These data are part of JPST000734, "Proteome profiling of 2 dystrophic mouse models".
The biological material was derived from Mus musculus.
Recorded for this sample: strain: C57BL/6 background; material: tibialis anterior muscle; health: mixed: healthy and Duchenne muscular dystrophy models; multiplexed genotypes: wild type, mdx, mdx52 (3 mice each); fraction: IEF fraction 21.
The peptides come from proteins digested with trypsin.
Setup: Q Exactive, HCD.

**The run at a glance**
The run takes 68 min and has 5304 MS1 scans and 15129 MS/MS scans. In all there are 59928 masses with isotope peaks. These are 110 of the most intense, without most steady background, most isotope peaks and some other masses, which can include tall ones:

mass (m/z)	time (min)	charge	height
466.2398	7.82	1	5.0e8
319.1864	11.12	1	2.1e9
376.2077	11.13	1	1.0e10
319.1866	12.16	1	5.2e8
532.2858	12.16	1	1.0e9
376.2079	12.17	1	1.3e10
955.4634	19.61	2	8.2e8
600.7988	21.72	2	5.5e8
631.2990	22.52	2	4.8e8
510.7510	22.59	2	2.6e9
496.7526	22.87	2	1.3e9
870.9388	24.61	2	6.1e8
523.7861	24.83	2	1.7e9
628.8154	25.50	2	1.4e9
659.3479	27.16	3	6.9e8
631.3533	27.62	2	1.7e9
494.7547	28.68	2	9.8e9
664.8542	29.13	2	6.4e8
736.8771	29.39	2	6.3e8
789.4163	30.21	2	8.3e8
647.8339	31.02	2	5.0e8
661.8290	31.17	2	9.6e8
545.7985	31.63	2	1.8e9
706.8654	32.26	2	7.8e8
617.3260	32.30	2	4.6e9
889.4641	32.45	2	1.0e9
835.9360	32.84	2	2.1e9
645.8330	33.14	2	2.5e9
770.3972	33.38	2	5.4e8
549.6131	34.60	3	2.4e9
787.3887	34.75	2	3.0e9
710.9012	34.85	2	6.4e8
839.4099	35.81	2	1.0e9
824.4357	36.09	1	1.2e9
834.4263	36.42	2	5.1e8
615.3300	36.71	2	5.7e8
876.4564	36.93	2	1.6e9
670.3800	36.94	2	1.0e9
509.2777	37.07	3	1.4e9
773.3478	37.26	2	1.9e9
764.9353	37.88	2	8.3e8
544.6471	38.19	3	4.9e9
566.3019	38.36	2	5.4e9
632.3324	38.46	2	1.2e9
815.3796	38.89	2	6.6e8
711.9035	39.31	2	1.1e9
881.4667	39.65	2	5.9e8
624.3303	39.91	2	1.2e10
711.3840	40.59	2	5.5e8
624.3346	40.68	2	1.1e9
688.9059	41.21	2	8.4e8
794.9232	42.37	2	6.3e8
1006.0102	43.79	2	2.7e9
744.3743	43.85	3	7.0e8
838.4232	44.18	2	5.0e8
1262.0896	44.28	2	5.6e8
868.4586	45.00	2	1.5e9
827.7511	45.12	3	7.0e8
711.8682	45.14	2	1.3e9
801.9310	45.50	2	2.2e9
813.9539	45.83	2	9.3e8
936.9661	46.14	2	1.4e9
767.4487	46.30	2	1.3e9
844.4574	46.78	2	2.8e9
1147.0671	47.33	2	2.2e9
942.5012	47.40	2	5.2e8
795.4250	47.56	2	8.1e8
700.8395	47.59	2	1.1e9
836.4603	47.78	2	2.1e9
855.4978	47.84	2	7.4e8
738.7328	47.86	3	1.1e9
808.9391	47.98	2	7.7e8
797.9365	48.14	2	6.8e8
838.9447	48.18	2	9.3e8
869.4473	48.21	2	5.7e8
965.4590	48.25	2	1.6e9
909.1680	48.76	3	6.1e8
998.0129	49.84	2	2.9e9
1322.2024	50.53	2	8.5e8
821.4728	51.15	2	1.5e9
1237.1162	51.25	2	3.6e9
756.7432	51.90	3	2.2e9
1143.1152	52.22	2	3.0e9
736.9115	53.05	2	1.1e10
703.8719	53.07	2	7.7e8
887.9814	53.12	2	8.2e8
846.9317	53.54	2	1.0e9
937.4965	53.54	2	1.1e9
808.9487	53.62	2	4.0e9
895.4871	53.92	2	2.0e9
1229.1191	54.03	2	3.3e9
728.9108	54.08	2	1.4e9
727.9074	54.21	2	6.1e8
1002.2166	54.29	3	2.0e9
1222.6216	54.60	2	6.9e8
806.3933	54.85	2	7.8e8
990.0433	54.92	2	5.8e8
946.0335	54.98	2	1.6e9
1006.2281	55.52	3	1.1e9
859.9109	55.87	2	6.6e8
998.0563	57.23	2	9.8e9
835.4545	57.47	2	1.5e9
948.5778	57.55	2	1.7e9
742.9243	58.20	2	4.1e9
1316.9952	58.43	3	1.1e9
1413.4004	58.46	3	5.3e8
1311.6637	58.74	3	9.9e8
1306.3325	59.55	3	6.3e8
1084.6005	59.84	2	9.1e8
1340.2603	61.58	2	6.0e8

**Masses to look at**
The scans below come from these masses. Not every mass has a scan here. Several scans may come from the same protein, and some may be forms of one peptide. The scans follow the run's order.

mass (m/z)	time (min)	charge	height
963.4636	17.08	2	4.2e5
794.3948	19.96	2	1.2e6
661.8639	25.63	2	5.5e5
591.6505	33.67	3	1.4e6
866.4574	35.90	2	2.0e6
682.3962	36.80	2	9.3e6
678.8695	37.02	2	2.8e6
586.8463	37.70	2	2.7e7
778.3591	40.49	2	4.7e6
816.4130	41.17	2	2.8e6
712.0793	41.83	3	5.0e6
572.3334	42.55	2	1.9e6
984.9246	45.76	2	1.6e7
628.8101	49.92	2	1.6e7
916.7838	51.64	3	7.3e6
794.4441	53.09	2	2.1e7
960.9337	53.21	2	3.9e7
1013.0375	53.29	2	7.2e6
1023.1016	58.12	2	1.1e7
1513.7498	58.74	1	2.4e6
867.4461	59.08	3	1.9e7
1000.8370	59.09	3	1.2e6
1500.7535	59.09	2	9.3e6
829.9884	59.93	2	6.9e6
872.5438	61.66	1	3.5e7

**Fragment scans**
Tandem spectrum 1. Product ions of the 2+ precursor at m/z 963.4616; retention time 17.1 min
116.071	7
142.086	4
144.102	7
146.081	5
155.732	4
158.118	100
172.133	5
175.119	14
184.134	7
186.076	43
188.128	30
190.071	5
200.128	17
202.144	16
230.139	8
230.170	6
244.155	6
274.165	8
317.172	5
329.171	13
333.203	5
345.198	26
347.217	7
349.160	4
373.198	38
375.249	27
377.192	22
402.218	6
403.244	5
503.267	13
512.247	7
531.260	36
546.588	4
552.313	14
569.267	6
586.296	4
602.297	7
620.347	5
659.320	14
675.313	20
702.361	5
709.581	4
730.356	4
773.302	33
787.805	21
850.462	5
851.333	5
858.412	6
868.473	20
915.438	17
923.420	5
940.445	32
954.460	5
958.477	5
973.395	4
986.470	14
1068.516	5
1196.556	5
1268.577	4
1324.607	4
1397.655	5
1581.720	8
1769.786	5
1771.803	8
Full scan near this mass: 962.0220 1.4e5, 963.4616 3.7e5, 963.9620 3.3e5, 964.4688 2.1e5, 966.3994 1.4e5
Assignment: no confident match

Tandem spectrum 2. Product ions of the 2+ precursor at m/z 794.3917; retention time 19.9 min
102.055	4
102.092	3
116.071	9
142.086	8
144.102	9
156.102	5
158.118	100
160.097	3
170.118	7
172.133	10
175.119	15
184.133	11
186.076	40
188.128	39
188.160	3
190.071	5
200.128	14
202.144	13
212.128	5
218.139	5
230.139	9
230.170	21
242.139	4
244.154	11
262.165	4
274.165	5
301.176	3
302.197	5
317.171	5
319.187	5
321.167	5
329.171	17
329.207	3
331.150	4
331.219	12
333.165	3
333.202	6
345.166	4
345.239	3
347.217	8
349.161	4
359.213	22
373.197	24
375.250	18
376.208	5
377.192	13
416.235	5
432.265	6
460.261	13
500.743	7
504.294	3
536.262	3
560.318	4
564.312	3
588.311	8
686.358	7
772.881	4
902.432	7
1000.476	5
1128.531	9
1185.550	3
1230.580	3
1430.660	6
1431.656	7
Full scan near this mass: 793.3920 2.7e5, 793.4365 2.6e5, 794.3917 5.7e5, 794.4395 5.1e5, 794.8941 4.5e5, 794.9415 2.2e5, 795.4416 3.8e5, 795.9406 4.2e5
Assignment: [TMT6plex]-ETPEGQEAAAAER
How sure: 0.90
Fragment annotation:
359.213,b_1
230.170,whole tag
175.119,y_1
460.261,b_2
331.219,a_1
1128.531,y_11
588.311,y_6
902.432,y_9
686.358,b_4
432.265,a_2
1000.476,b_7
102.055,imm(E)

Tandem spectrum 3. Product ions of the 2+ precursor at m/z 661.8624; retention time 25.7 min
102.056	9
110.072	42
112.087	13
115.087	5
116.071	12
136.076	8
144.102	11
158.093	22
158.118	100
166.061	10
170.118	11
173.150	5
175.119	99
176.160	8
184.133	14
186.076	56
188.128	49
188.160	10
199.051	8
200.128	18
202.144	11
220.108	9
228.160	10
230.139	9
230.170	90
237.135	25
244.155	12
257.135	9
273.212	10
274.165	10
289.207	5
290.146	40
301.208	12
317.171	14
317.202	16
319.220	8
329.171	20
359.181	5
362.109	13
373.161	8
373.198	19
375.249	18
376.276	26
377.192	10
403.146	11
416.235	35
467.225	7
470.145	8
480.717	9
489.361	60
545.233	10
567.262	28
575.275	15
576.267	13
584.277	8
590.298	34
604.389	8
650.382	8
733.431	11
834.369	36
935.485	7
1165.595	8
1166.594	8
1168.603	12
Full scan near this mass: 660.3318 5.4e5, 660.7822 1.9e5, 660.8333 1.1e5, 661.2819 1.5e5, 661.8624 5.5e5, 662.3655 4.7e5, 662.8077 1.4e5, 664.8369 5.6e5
Assignment: [TMT6plex]-SASDEDLK[TMT6plex]
How sure: 0.99
Fragment annotation:
230.170,whole tag
489.361,y_2
834.369,b_6
590.298,b_4
376.276,y_1
317.202,b_1
733.431,y_4
102.056,imm(E)
604.389,y_3
935.485,y_6
289.207,a_1

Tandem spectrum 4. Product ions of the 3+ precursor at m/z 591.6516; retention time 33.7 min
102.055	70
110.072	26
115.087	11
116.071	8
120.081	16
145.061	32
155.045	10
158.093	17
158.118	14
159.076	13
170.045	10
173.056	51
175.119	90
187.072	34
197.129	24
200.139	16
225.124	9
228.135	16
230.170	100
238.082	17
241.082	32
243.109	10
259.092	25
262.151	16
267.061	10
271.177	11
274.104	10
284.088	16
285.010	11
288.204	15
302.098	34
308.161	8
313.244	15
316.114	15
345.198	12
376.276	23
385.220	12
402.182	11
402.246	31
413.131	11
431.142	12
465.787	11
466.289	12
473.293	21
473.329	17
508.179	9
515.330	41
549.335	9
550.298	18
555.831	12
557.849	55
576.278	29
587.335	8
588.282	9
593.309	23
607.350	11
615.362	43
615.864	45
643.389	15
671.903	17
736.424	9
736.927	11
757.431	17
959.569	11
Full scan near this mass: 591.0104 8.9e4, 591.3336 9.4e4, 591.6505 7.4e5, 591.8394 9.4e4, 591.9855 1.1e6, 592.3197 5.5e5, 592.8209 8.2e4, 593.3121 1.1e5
Assignment: DGEEIDK[TMT6plex]NQINIR
How sure: 0.99
Fragment annotation:
230.170,whole tag
175.119,y_1
102.055,imm(E)
557.849,y_7^2
173.056,b_2
615.864,y_8^2 13C
615.362,y_8^2
515.330,y_4
302.098,b_3
187.072,int(GE)
145.061,a_2
241.082,int(EE-18)
402.246,y_3
259.092,int(EE)
473.293,int(DK[TMT6plex])
671.903,y_9^2
757.431,y_6
158.093,y_1-17
228.135,int(IN)
284.088,b_3-18
200.139,int(IN-28)
288.204,y_2
643.389,y_5
316.114,int(GEE)
159.076,int(GE-28)
431.142,b_4
385.220,y_3-17
413.131,b_4-18
271.177,y_2-17
736.927,y_10^2 13C
155.045,b_2-18
243.109,int(NQ)
274.104,a_3
549.335,y_7-17^2
736.424,y_10^2
587.335,int(DK[TMT6plex]N)

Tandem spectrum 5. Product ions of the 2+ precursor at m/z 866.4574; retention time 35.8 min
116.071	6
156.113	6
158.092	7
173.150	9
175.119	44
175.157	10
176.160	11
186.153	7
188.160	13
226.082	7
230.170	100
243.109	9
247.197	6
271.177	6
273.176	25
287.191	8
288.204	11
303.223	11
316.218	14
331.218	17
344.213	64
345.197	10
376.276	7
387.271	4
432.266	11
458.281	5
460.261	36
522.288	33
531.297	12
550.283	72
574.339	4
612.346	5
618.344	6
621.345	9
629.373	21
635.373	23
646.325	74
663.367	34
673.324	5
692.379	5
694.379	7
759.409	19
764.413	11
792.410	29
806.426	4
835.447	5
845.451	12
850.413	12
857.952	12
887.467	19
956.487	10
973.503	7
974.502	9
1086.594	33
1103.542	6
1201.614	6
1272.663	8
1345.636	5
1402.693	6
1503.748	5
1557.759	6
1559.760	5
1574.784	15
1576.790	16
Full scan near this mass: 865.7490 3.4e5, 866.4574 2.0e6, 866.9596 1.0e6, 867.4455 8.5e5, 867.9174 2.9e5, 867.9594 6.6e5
Assignment: [TMT6plex]-TEADLQSENQVLR
How sure: 0.99
Fragment annotation:
230.170,whole tag
646.325,b_4
175.119,y_1
460.261,b_2
1086.594,y_9
629.373,y_5
759.409,b_5
887.467,b_6
331.218,b_1
845.451,y_7
857.952,prec-17^2
531.297,b_3
303.223,a_1
432.266,a_2
288.204,y_2
956.487,b_7-18
974.502,b_7
1272.663,y_11
973.503,y_8
158.092,y_1-17
1201.614,y_10
1103.542,b_8
271.177,y_2-17
612.346,y_5-17
1345.636,b_10
387.271,y_3

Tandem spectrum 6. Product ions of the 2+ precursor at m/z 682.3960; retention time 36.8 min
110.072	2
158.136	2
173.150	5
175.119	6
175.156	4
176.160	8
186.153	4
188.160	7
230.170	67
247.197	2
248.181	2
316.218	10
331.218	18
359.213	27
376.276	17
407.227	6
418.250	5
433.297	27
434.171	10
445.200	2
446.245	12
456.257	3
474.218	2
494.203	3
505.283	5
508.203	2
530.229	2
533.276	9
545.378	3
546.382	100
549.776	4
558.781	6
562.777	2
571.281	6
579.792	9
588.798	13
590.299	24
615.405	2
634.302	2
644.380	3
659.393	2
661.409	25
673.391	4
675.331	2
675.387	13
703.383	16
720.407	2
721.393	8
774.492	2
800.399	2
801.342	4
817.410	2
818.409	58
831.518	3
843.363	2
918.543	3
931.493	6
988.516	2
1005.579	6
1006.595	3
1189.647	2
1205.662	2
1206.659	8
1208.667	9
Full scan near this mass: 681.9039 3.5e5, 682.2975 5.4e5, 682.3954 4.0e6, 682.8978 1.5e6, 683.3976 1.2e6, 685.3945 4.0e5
Assignment: [TMT6plex]-ESSGLN[Deamidated]LGK[TMT6plex]
How sure: 0.99
Fragment annotation:
546.382,y_3
230.170,whole tag
818.409,b_6
433.297,y_2
359.213,b_1
661.409,y_4
590.299,b_4
331.218,a_1
376.276,y_1
703.383,b_5
675.387,a_5
446.245,b_2
533.276,b_3
1005.579,y_8
931.493,b_7
418.250,a_2
505.283,a_3
673.391,prec-18^2
644.380,y_4-17
831.518,y_6
918.543,y_7
800.399,b_6-18
988.516,b_8
774.492,y_5

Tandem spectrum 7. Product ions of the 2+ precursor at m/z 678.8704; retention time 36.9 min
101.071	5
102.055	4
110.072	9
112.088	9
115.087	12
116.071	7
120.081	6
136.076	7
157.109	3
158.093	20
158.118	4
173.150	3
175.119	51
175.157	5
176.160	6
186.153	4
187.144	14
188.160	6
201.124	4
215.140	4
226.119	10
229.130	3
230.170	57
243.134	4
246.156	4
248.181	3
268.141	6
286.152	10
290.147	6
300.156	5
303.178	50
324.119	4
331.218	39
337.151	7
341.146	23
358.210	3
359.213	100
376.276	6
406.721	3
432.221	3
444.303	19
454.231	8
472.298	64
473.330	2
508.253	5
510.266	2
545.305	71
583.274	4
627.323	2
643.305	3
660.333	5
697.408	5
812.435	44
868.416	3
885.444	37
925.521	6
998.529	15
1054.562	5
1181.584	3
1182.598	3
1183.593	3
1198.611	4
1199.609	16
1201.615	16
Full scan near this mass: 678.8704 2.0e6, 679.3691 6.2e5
Assignment: [TMT6plex]-ELPQDLEGAR
How sure: 0.99
Fragment annotation:
359.213,b_1
545.305,y_5
472.298,b_2
230.170,whole tag
175.119,y_1
303.178,y_3
812.435,b_5
331.218,a_1
885.444,y_8
341.146,int(PQD)
158.093,y_1-17
444.303,a_2
998.529,y_9
286.152,y_3-17
226.119,int(PQ)
112.088,imm(R-17)
454.231,int(LPQD)
925.521,b_6
101.071,imm(Q)
697.408,b_4
660.333,y_6
300.156,int(LEG)
1054.562,b_7
102.055,imm(E)
246.156,y_2
243.134,int(LE)
215.140,int(LE-28)
583.274,int(PQDLE)
157.109,y_1-18
432.221,y_4
229.130,y_2-17
643.305,y_6-17
868.416,y_8-17

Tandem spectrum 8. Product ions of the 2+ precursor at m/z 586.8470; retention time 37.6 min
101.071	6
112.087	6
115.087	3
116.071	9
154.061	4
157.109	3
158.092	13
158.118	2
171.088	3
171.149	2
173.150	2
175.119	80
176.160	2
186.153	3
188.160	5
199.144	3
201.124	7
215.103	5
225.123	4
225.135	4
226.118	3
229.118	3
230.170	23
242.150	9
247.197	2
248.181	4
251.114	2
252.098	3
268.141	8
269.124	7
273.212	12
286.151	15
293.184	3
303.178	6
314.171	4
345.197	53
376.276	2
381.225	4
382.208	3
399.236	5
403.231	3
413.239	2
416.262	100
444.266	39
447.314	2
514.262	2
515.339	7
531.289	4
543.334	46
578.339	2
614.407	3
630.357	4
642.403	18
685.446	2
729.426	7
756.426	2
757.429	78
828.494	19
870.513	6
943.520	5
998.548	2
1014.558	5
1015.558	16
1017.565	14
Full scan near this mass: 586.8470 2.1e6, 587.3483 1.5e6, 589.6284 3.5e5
Assignment: [TMT6plex]-DVVVDIQR
How sure: 0.99
Fragment annotation:
416.262,y_3
175.119,y_1
757.429,b_5
345.197,b_1
543.334,b_3
444.266,b_2
230.170,whole tag
828.494,y_7
642.403,b_4
286.151,y_2-17
158.092,y_1-17
242.150,int(IQ)
201.124,int(DI-28)
515.339,a_3
729.426,y_6
112.087,imm(R-17)
303.178,y_2
101.071,imm(Q)
870.513,b_6
399.236,y_3-17
215.103,int(VD)
314.171,int(VVD)
531.289,y_4
630.357,y_5
157.109,y_1-18
199.144,int(VV)
614.407,a_4
229.118,int(DI)
514.262,y_4-17
171.149,int(VV-28)
413.239,int(VVVD)

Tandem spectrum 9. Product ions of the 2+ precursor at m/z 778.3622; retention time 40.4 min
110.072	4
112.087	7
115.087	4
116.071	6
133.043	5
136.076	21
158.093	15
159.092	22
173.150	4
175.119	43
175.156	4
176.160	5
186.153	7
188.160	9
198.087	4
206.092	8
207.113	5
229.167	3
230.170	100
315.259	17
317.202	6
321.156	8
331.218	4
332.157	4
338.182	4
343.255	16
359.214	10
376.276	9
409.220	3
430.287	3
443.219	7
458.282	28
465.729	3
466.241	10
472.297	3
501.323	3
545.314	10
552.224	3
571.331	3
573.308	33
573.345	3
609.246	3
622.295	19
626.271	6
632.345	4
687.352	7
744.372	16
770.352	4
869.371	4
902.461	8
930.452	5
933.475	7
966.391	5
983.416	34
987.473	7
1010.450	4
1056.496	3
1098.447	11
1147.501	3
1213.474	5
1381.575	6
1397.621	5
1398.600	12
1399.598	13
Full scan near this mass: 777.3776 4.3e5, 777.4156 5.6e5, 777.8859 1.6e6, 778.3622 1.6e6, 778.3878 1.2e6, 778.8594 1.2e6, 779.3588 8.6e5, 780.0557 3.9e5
Assignment: [TMT6plex]-IDDNGWGC[Carbamidomethyl]AYR
How sure: 0.99
Fragment annotation:
230.170,whole tag
175.119,y_1
983.416,y_8
573.308,b_3
458.282,b_2
159.092,imm(W)
136.076,imm(Y)
315.259,a_1
744.372,b_5
343.255,b_1
158.093,y_1-17
1098.447,y_9
545.314,a_3
902.461,a_6
321.156,y_2-17
987.473,b_7
687.352,b_4
112.087,imm(R-17)
626.271,y_5
133.043,imm(C(cam))
966.391,y_8-17
1213.474,y_10
930.452,b_6
869.371,y_7
338.182,y_2
609.246,y_5-17
409.220,y_3
1147.501,b_8
430.287,a_2
552.224,y_4-17

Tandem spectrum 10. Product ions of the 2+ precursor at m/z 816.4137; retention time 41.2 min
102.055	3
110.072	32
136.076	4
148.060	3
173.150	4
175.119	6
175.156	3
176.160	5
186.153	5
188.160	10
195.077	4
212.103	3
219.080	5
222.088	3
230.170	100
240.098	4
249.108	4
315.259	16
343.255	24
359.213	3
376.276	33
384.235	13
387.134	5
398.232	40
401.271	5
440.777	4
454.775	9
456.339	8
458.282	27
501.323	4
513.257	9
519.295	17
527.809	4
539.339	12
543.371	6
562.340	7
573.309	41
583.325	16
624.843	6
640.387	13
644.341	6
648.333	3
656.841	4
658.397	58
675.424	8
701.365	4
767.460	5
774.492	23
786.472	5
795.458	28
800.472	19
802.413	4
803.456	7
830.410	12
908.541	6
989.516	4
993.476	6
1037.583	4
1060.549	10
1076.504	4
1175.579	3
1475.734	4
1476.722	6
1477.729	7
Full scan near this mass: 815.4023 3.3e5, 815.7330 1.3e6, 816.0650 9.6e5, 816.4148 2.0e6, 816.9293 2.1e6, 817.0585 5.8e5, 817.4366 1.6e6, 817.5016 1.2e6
Assignment: [TMT6plex]-LLSDHIEQM[Oxidation]ATE
How sure: 0.99
Fragment annotation:
230.170,whole tag
658.397,b_4
110.072,imm(H)
795.458,b_5
343.255,b_1
519.295,b_7^2
583.325,b_8^2
315.259,a_1
640.387,b_4-18
454.775,b_6^2
456.339,b_2
543.371,b_3
908.541,b_6
767.460,a_5
249.108,y_2
1037.583,b_7
656.841,b_9^2
648.333,b_9-17^2
148.060,y_1
102.055,imm(E)
Likely interfering peptide: [TMT6plex]-LDDAGEYTYK[TMT6plex], charge 2, m/z 816.93; its peaks: y_1 376.276, b_2 458.282, y_2 539.339, b_3 573.309, b_4 644.341, b_5 701.365, y_4 803.456, b_6 830.410, y_6 989.516, b_7 993.476, y_7 1060.549, y_8 1175.579

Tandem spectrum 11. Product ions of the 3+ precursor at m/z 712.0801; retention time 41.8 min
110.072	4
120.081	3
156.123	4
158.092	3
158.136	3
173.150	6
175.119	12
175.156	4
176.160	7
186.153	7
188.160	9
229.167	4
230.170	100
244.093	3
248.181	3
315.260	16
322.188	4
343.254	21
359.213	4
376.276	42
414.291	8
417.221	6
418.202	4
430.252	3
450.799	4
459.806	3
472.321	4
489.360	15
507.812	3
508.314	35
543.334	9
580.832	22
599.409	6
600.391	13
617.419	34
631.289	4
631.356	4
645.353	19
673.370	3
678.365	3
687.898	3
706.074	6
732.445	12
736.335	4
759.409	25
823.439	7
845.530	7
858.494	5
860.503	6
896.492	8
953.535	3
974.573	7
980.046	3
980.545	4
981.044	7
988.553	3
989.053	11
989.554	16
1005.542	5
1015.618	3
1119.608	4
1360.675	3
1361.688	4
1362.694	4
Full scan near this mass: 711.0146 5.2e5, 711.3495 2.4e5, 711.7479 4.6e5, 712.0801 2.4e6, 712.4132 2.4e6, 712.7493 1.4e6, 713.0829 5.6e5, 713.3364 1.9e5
Assignment: [TMT6plex]-ALEVW[Trp->Kynurenin]GSLEALAREK[TMT6plex]
How sure: 0.30
Fragment annotation:
230.170,whole tag
376.276,y_1
543.334,b_3
414.291,b_2
706.074,prec-18^3

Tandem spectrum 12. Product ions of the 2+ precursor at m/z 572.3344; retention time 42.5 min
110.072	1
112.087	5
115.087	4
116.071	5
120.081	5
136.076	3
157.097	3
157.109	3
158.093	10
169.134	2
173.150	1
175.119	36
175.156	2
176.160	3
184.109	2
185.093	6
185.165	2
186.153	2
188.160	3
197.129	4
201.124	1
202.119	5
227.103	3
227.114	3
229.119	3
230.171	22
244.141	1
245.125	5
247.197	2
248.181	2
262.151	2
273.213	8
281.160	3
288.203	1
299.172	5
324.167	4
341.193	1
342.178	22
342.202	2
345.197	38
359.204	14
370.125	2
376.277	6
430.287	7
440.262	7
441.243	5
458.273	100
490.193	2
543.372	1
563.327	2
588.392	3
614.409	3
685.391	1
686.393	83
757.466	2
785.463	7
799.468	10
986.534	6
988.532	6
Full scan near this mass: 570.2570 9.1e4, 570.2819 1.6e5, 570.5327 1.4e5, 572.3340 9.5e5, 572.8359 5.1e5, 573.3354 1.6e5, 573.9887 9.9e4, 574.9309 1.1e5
Assignment: [TMT6plex]-DLLDVPSR
How sure: 0.99
Fragment annotation:
686.393,b_4
345.197,b_1
175.119,y_1
230.171,whole tag
342.178,y_3-17
359.204,y_3
799.468,y_7
158.093,y_1-17
785.463,b_5
440.262,y_4-18
430.287,a_2
185.093,int(PS)
245.125,y_2-17
441.243,y_4-17
112.087,imm(R-17)
197.129,int(VP)
157.097,int(PS-28)
157.109,y_1-18
229.119,int(LD)
262.151,y_2
757.466,a_5
563.327,prec-18^2
342.202,int(LLD)
169.134,int(VP-28)
244.141,y_2-18
543.372,a_3
201.124,int(LD-28)
341.193,y_3-18

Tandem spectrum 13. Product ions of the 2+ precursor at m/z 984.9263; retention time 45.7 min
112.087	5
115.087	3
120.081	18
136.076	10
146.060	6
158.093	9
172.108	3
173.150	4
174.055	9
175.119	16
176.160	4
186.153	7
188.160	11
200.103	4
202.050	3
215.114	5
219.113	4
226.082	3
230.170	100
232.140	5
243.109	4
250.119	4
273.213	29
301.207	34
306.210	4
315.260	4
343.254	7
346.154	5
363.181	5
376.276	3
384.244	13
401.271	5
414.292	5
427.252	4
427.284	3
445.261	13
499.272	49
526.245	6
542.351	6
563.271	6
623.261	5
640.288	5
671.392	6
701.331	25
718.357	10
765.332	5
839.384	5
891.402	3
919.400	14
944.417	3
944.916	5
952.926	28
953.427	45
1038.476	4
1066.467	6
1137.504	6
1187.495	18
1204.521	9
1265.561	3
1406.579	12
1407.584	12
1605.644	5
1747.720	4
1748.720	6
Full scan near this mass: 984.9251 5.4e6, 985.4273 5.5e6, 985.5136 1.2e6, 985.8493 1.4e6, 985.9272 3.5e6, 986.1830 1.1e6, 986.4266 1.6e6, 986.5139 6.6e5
Assignment: [TMT6plex]-AM[Oxidation]DSDW[Dioxidation]FAQNYMGR
How sure: 0.90
Fragment annotation:
230.170,whole tag
499.272,b_3-64
953.427,prec-64^2 13C
301.207,b_1
273.213,a_1
952.926,prec-64^2
701.331,b_5-64
120.081,imm(F)
1187.495,y_9-17
175.119,y_1
919.400,b_6-64
384.244,b_2-64
1407.584,y_11 13C
1406.579,y_11
136.076,imm(Y)
158.093,y_1-17
1204.521,y_9
1137.504,b_8-64
526.245,y_4
1066.467,b_7-64
563.271,b_3
232.140,y_2
765.332,b_5
640.288,y_5
215.114,y_2-17
363.181,y_3
112.087,imm(R-17)
839.384,y_7
623.261,y_5-17
346.154,y_3-17
1265.561,b_9-64

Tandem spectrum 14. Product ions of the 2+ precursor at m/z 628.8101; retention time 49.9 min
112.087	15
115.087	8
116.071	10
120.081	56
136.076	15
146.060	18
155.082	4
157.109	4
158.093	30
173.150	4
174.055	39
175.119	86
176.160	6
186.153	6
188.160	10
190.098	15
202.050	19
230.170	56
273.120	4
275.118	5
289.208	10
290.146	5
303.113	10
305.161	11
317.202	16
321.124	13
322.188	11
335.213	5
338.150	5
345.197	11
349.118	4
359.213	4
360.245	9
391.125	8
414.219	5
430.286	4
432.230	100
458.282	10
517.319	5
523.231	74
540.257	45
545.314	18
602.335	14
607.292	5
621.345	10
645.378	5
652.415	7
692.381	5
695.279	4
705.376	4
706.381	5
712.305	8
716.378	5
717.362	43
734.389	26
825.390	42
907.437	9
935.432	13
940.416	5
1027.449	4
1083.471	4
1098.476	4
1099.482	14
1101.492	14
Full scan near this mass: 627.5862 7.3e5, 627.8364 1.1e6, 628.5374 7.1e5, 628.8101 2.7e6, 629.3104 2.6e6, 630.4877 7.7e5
Assignment: [TMT6plex]-SDIGDW[Dioxidation]FR
How sure: 0.90
Fragment annotation:
432.230,b_2
175.119,y_1
523.231,y_3-17
120.081,imm(F)
230.170,whole tag
540.257,y_3
717.362,b_5
825.390,y_6
158.093,y_1-17
545.314,b_3
317.202,b_1
112.087,imm(R-17)
602.335,b_4
935.432,b_6
305.161,y_2-17
322.188,y_2
289.208,a_1
907.437,a_6
391.125,int(GDW[Dioxidation])
712.305,y_5
414.219,b_2-18
940.416,y_7
517.319,a_3
157.109,y_1-18
695.279,y_5-17

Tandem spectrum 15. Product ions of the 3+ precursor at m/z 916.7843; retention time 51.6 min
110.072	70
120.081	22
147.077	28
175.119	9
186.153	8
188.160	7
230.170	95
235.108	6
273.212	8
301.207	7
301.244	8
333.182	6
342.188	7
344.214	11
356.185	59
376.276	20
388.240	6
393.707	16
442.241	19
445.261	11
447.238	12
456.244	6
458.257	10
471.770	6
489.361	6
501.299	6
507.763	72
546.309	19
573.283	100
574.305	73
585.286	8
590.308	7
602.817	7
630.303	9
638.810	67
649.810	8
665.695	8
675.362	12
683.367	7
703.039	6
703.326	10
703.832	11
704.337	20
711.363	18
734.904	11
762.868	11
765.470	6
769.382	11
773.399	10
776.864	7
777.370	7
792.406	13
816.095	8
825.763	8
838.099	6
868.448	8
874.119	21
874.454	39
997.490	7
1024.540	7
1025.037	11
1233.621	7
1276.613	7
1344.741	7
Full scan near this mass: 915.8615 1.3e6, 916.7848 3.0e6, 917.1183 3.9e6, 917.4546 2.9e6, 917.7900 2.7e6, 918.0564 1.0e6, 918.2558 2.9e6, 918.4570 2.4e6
Assignment: [TMT6plex]-NNDGRIDFDEFLK[TMT6plex]M[Oxidation]M[Oxidation]EGVQ
How sure: 0.99
Fragment annotation:
573.283,b_3
230.170,whole tag
507.763,b_7^2
638.810,b_9^2
147.077,y_1
120.081,imm(F)
442.241,int(DGRI)
393.707,b_5^2
769.382,b_5-17
344.214,b_1
703.832,b_10^2 13C
458.257,b_2
703.326,b_10^2
630.303,b_4
997.490,b_7-17
777.370,b_11^2 13C
1276.613,b_9
776.864,b_11^2
590.308,y_8-17^2

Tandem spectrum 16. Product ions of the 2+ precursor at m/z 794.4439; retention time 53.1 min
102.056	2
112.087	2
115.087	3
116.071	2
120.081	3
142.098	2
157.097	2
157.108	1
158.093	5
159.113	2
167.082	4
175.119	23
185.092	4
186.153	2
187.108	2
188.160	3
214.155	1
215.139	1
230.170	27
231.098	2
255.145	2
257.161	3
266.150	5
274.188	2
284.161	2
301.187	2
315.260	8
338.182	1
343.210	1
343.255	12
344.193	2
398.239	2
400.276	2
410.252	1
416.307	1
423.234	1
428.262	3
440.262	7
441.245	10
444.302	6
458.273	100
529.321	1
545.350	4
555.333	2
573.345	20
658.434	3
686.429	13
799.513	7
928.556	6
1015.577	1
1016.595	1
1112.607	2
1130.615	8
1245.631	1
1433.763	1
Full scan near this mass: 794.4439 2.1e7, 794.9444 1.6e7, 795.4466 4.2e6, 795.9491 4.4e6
Assignment: [TMT6plex]-LTELLESDPSVR
How sure: 0.99
Fragment annotation:
458.273,y_4
230.170,whole tag
175.119,y_1
573.345,b_3
686.429,b_4
343.255,b_1
441.245,y_4-17
315.260,a_1
1130.615,b_8
440.262,y_4-18
799.513,b_5
444.302,b_2
928.556,b_6
158.093,y_1-17
266.150,int(PSV-18)
185.092,int(PS)
167.082,int(PS-18)
545.350,a_3
257.161,y_2-17
658.434,a_4
102.056,imm(E)
159.113,int(SV-28)
157.097,int(PS-28)
231.098,int(TE)
284.161,int(PSV)
274.188,y_2
112.087,imm(R-17)
187.108,int(SV)
555.333,b_3-18
1112.607,b_8-18
344.193,y_3-17
157.108,y_1-18
416.307,a_2
1245.631,y_11
343.210,y_3-18

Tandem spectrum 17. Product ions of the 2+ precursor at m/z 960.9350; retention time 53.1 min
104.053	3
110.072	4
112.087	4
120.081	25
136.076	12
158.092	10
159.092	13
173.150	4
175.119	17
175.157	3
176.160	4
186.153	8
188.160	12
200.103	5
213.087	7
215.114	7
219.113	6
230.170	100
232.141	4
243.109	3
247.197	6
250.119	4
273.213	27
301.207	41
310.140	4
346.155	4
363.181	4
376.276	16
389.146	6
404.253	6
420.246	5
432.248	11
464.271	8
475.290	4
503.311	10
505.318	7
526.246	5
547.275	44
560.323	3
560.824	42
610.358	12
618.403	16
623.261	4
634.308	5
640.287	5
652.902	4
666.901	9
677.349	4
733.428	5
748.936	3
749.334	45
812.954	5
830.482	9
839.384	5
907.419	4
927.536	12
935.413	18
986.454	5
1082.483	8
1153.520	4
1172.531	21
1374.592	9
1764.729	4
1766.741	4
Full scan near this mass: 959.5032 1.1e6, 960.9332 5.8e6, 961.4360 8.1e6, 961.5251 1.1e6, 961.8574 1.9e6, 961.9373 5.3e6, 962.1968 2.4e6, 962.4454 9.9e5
Relative to scan 13, this peptide measures about 47.98 Da lighter. Shared peaks include that scan's b_1, y_1, y_2, y_3, y_4, y_5 and y_7.
Assignment: [TMT6plex]-AMDSDWFAQNYMGR
How sure: 0.99
Fragment annotation:
230.170,whole tag
749.334,b_5
547.275,b_3
301.207,b_1
273.213,a_1
120.081,imm(F)
1172.531,y_9
935.413,b_6
175.119,y_1
159.092,imm(W)
136.076,imm(Y)
432.248,b_2
158.092,y_1-17
1374.592,y_11
1082.483,b_7
215.114,y_2-17
389.146,int(SDW)
219.113,int(FA)
404.253,a_2
839.384,y_7
634.308,b_4
200.103,int(AQ)
640.287,y_5
526.246,y_4
986.454,y_8
232.141,y_2
907.419,a_6
363.181,y_3
1153.520,b_8
112.087,imm(R-17)
346.155,y_3-17
623.261,y_5-17
243.109,int(QN)
104.053,imm(M)

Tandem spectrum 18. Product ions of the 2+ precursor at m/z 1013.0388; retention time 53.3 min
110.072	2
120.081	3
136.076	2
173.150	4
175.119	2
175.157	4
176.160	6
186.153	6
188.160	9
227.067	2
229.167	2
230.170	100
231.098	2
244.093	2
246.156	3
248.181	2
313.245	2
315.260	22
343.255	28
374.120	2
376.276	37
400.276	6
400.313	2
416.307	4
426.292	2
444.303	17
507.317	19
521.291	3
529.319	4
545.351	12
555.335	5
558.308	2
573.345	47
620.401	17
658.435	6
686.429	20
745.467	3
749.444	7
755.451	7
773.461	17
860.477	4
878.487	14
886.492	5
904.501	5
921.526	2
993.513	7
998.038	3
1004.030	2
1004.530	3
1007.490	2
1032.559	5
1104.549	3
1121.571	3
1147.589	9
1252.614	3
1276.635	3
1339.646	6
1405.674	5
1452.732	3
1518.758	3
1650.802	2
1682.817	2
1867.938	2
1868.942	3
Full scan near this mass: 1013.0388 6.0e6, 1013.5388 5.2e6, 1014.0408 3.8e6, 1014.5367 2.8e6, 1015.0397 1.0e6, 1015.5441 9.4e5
Assignment: [TMT6plex]-LTELSMQDEELMK[TMT6plex]
How sure: 0.99
Fragment annotation:
230.170,whole tag
573.345,b_3
376.276,y_1
343.255,b_1
315.260,a_1
686.429,b_4
507.317,y_2
773.461,b_5
620.401,y_3
444.303,b_2
878.487,y_5
545.351,a_3
1147.589,b_8
749.444,y_4
755.451,b_5-18
993.513,y_6
1339.646,y_9
658.435,a_4
1405.674,b_10
886.492,b_6-18
555.335,b_3-18
904.501,b_6
1032.559,b_7
860.477,y_5-18
416.307,a_2
1121.571,y_7
745.467,a_5
1004.530,prec-17^2
1518.758,b_11
1104.549,y_7-17
1252.614,y_8
1276.635,b_9
1452.732,y_10
426.292,b_2-18
1004.030,prec-18^2
231.098,int(TE)
244.093,int(QD)
1682.817,y_12
374.120,int(DEE)

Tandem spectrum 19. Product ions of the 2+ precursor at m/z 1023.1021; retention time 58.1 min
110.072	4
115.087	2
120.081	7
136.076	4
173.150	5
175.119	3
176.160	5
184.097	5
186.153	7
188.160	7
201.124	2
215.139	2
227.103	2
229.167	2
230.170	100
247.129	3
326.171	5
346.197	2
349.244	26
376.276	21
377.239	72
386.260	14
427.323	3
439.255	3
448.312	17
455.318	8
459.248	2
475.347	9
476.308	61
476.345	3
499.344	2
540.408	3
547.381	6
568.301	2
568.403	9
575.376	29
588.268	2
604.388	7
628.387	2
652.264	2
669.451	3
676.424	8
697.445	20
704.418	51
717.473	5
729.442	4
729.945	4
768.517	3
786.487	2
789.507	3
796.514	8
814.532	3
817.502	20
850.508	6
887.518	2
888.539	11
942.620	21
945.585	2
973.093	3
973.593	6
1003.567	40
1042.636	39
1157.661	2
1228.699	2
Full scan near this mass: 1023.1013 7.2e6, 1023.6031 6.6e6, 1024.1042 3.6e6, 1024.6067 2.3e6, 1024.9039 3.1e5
Assignment: [TMT6plex]-FVVELADPK[Succinyl]LEVK[TMT6plex]
How sure: 0.90
Fragment annotation:
230.170,whole tag
377.239,b_1
476.308,b_2
704.418,b_4
1003.567,b_7
1042.636,y_6
575.376,b_3
349.244,a_1
376.276,y_1
817.502,b_5
448.312,a_2
888.539,b_6
475.347,y_2
676.424,a_4
120.081,imm(F)
604.388,y_3
547.381,a_3
717.473,y_4
326.171,int(PK[Succinyl])
439.255,int(PK[Succinyl]L)
789.507,a_5
568.301,int(PK[Succinyl]LE)
1157.661,y_7
945.585,y_5
1228.699,y_8

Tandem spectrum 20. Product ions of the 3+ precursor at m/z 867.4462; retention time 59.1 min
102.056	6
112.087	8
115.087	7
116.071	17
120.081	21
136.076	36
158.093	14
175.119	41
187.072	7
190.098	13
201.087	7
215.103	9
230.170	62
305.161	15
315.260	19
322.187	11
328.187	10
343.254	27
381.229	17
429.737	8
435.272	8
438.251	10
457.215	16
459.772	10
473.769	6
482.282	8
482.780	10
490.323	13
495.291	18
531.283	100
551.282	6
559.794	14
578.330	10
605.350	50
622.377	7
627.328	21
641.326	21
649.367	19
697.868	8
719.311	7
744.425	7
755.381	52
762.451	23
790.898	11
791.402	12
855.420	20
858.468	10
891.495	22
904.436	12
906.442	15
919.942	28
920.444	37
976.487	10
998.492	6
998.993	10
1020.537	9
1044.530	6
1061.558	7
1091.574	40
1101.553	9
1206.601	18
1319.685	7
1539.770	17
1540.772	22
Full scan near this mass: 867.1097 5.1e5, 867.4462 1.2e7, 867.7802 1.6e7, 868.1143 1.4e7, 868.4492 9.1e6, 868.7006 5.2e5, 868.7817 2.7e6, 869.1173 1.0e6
Assignment: [TMT6plex]-IFDRNADGYIDAEELAE[Methyl]IFR
How sure: 0.90
Fragment annotation:
531.283,b_7^2
230.170,whole tag
755.381,b_11^2
605.350,b_3
175.119,y_1
1091.574,y_9
920.444,y_16^2
136.076,imm(Y)
919.942,b_14^2
343.254,b_1
762.451,y_6
1540.772,y_13 13C
891.495,y_7
120.081,imm(F)
641.326,b_9^2
855.420,b_13^2
649.367,y_5
315.260,a_1
1206.601,y_10
381.229,b_4^2
1539.770,y_13
457.215,int(DRNA)
305.161,y_2-17
559.794,b_8^2
158.093,y_1-17
490.323,b_2
791.402,b_12^2 13C
790.898,b_12^2
322.187,y_2
858.468,b_5-17
438.251,b_5^2
976.487,b_15^2
328.187,int(LAE[Methyl])
578.330,y_4
998.993,y_17^2 13C
1020.537,y_8
1101.553,b_8-17
215.103,int(AE[Methyl])
112.087,imm(R-17)
429.737,b_5-17^2
697.868,b_10^2
435.272,y_3
744.425,b_4-17
1319.685,y_11
1061.558,b_7
187.072,int(AD)
201.087,int(AE)
998.492,y_17^2
1044.530,b_7-17
473.769,b_6^2
551.282,b_8-17^2
102.056,imm(E)

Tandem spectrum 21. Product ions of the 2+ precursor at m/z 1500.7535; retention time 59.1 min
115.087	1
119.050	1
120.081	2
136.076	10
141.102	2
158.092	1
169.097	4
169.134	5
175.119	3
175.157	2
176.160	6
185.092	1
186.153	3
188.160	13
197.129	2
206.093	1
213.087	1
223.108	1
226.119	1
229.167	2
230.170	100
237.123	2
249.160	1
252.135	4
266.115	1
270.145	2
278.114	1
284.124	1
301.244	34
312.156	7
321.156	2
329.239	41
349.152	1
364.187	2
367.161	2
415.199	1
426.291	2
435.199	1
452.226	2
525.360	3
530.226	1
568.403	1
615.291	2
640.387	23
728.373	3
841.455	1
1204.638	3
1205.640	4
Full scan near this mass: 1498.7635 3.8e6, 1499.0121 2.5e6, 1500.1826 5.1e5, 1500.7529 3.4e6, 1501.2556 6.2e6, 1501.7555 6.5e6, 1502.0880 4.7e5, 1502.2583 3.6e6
Assignment: [TMT6plex]-VPVDPATYGQFYGGDSYIILYNYR
How sure: 0.90
Fragment annotation:
230.170,whole tag
329.239,b_1
301.244,a_1
640.387,b_4
136.076,imm(Y)
312.156,int(PVD)
169.134,int(PV-28)
169.097,int(PA)
252.135,int(PAT-18)
1205.640,y_9 13C
1204.638,y_9
175.119,y_1
525.360,b_3
728.373,y_5
141.102,int(PA-28)
197.129,int(PV)
426.291,b_2
615.291,y_4
321.156,y_2-17
120.081,imm(F)
270.145,int(PAT)
364.187,int(SYI)
452.226,y_3
284.124,int(DPA)
213.087,int(DP)
841.455,y_6
278.114,int(YN)
349.152,int(YGQ)
185.092,int(DP-28)
435.199,y_3-17
158.092,y_1-17

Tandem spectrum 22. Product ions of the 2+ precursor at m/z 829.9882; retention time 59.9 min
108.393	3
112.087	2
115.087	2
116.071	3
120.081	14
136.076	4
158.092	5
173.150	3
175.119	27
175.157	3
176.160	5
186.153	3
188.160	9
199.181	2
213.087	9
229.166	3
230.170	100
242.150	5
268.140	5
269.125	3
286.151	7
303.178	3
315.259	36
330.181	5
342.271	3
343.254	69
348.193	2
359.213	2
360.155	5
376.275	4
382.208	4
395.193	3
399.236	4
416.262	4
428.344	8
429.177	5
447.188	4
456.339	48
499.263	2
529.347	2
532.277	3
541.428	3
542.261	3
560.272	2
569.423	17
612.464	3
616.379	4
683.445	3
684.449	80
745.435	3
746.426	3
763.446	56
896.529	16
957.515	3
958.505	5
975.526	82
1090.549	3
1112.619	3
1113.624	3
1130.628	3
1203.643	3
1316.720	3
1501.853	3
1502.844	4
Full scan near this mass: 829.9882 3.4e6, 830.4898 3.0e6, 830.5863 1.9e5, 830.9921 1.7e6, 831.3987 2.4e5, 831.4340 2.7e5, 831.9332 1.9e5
Assignment: [TMT6plex]-LLLDPDFSLLQR
How sure: 0.99
Fragment annotation:
230.170,whole tag
975.526,y_8
684.449,b_4
343.254,b_1
763.446,y_6
456.339,b_2
315.259,a_1
175.119,y_1
569.423,b_3
896.529,b_6
120.081,imm(F)
213.087,int(DP)
428.344,a_2
286.151,y_2-17
958.505,y_8-17
360.155,int(PDF)
158.092,y_1-17
242.150,int(LQ)
330.181,int(FSL-18)
416.262,y_3
447.188,int(PDFS)
399.236,y_3-17
616.379,y_5
1316.720,y_11
541.428,a_3
303.178,y_2
1130.628,b_8
745.435,y_6-18
1113.624,b_8-18 13C
746.426,y_6-17
957.515,y_8-18
1090.549,y_9
1112.619,b_8-18
1203.643,y_10
560.272,int(PDFSL)
112.087,imm(R-17)
348.193,int(FSL)
529.347,y_4

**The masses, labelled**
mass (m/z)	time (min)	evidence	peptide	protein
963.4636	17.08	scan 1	unassigned	-
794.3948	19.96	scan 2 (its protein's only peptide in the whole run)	[TMT6plex]-ETPEGQEAAAAER	Slc7a6os (rests on one peptide)
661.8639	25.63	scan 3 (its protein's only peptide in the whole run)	[TMT6plex]-SASDEDLK[TMT6plex]	Dnajb12 (rests on one peptide)
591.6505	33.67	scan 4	DGEEIDK[TMT6plex]NQINIR	Mybpc1
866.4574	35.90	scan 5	[TMT6plex]-TEADLQSENQVLR	Mical1
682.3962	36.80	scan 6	[TMT6plex]-ESSGLN[Deamidated]LGK[TMT6plex]	Myoz1
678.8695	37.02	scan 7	[TMT6plex]-ELPQDLEGAR	Trio
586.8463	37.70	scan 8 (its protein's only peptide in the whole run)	[TMT6plex]-DVVVDIQR	Nudc (rests on one peptide)
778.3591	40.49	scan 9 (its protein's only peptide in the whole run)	[TMT6plex]-IDDNGWGC[Carbamidomethyl]AYR	Ufsp2 (rests on one peptide)
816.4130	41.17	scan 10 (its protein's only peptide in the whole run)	[TMT6plex]-LLSDHIEQM[Oxidation]ATE	Kiaa0513 (rests on one peptide)
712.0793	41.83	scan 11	[TMT6plex]-ALEVW[Trp->Kynurenin]GSLEALAREK[TMT6plex] (only a guess)	Slc30a9, if the peptide is right
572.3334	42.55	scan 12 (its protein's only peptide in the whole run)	[TMT6plex]-DLLDVPSR	Best3 (rests on one peptide)
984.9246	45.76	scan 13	[TMT6plex]-AM[Oxidation]DSDW[Dioxidation]FAQNYMGR	Hadhb
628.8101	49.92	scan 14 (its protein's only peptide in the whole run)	[TMT6plex]-SDIGDW[Dioxidation]FR	Derl1 (rests on one peptide)
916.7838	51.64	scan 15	[TMT6plex]-NNDGRIDFDEFLK[TMT6plex]M[Oxidation]M[Oxidation]EGVQ	Tnnc2
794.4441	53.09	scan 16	[TMT6plex]-LTELLESDPSVR	Slc30a9
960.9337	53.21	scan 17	[TMT6plex]-AMDSDWFAQNYMGR	Hadhb
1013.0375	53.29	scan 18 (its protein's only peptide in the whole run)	[TMT6plex]-LTELSMQDEELMK[TMT6plex]	Timm10 (rests on one peptide)
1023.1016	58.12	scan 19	[TMT6plex]-FVVELADPK[Succinyl]LEVK[TMT6plex]	Mybpc1
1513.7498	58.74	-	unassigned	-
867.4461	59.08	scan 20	[TMT6plex]-IFDRNADGYIDAEELAE[Methyl]IFR	Tnnc2
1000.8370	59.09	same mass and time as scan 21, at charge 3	[TMT6plex]-VPVDPATYGQFYGGDSYIILYNYR	Gsn
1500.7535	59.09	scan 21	[TMT6plex]-VPVDPATYGQFYGGDSYIILYNYR	Gsn
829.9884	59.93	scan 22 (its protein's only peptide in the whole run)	[TMT6plex]-LLLDPDFSLLQR	Wdr11 (rests on one peptide)
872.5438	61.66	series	probably a PEG-type polymer or detergent, one of a series with steps of C2H4O	-

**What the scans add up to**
- Scans 4 and 19: 2 peptides of Myosin-binding protein C, slow-type (Mybpc1, Q6P6L5). These scans cover residues 273-285 and 859-871 of its 1124 residues.
- Scans 15 and 20: 2 peptides of Troponin C, skeletal muscle (Tnnc2, P20801). These scans cover residues 102-121 and 142-160 of its 160 residues.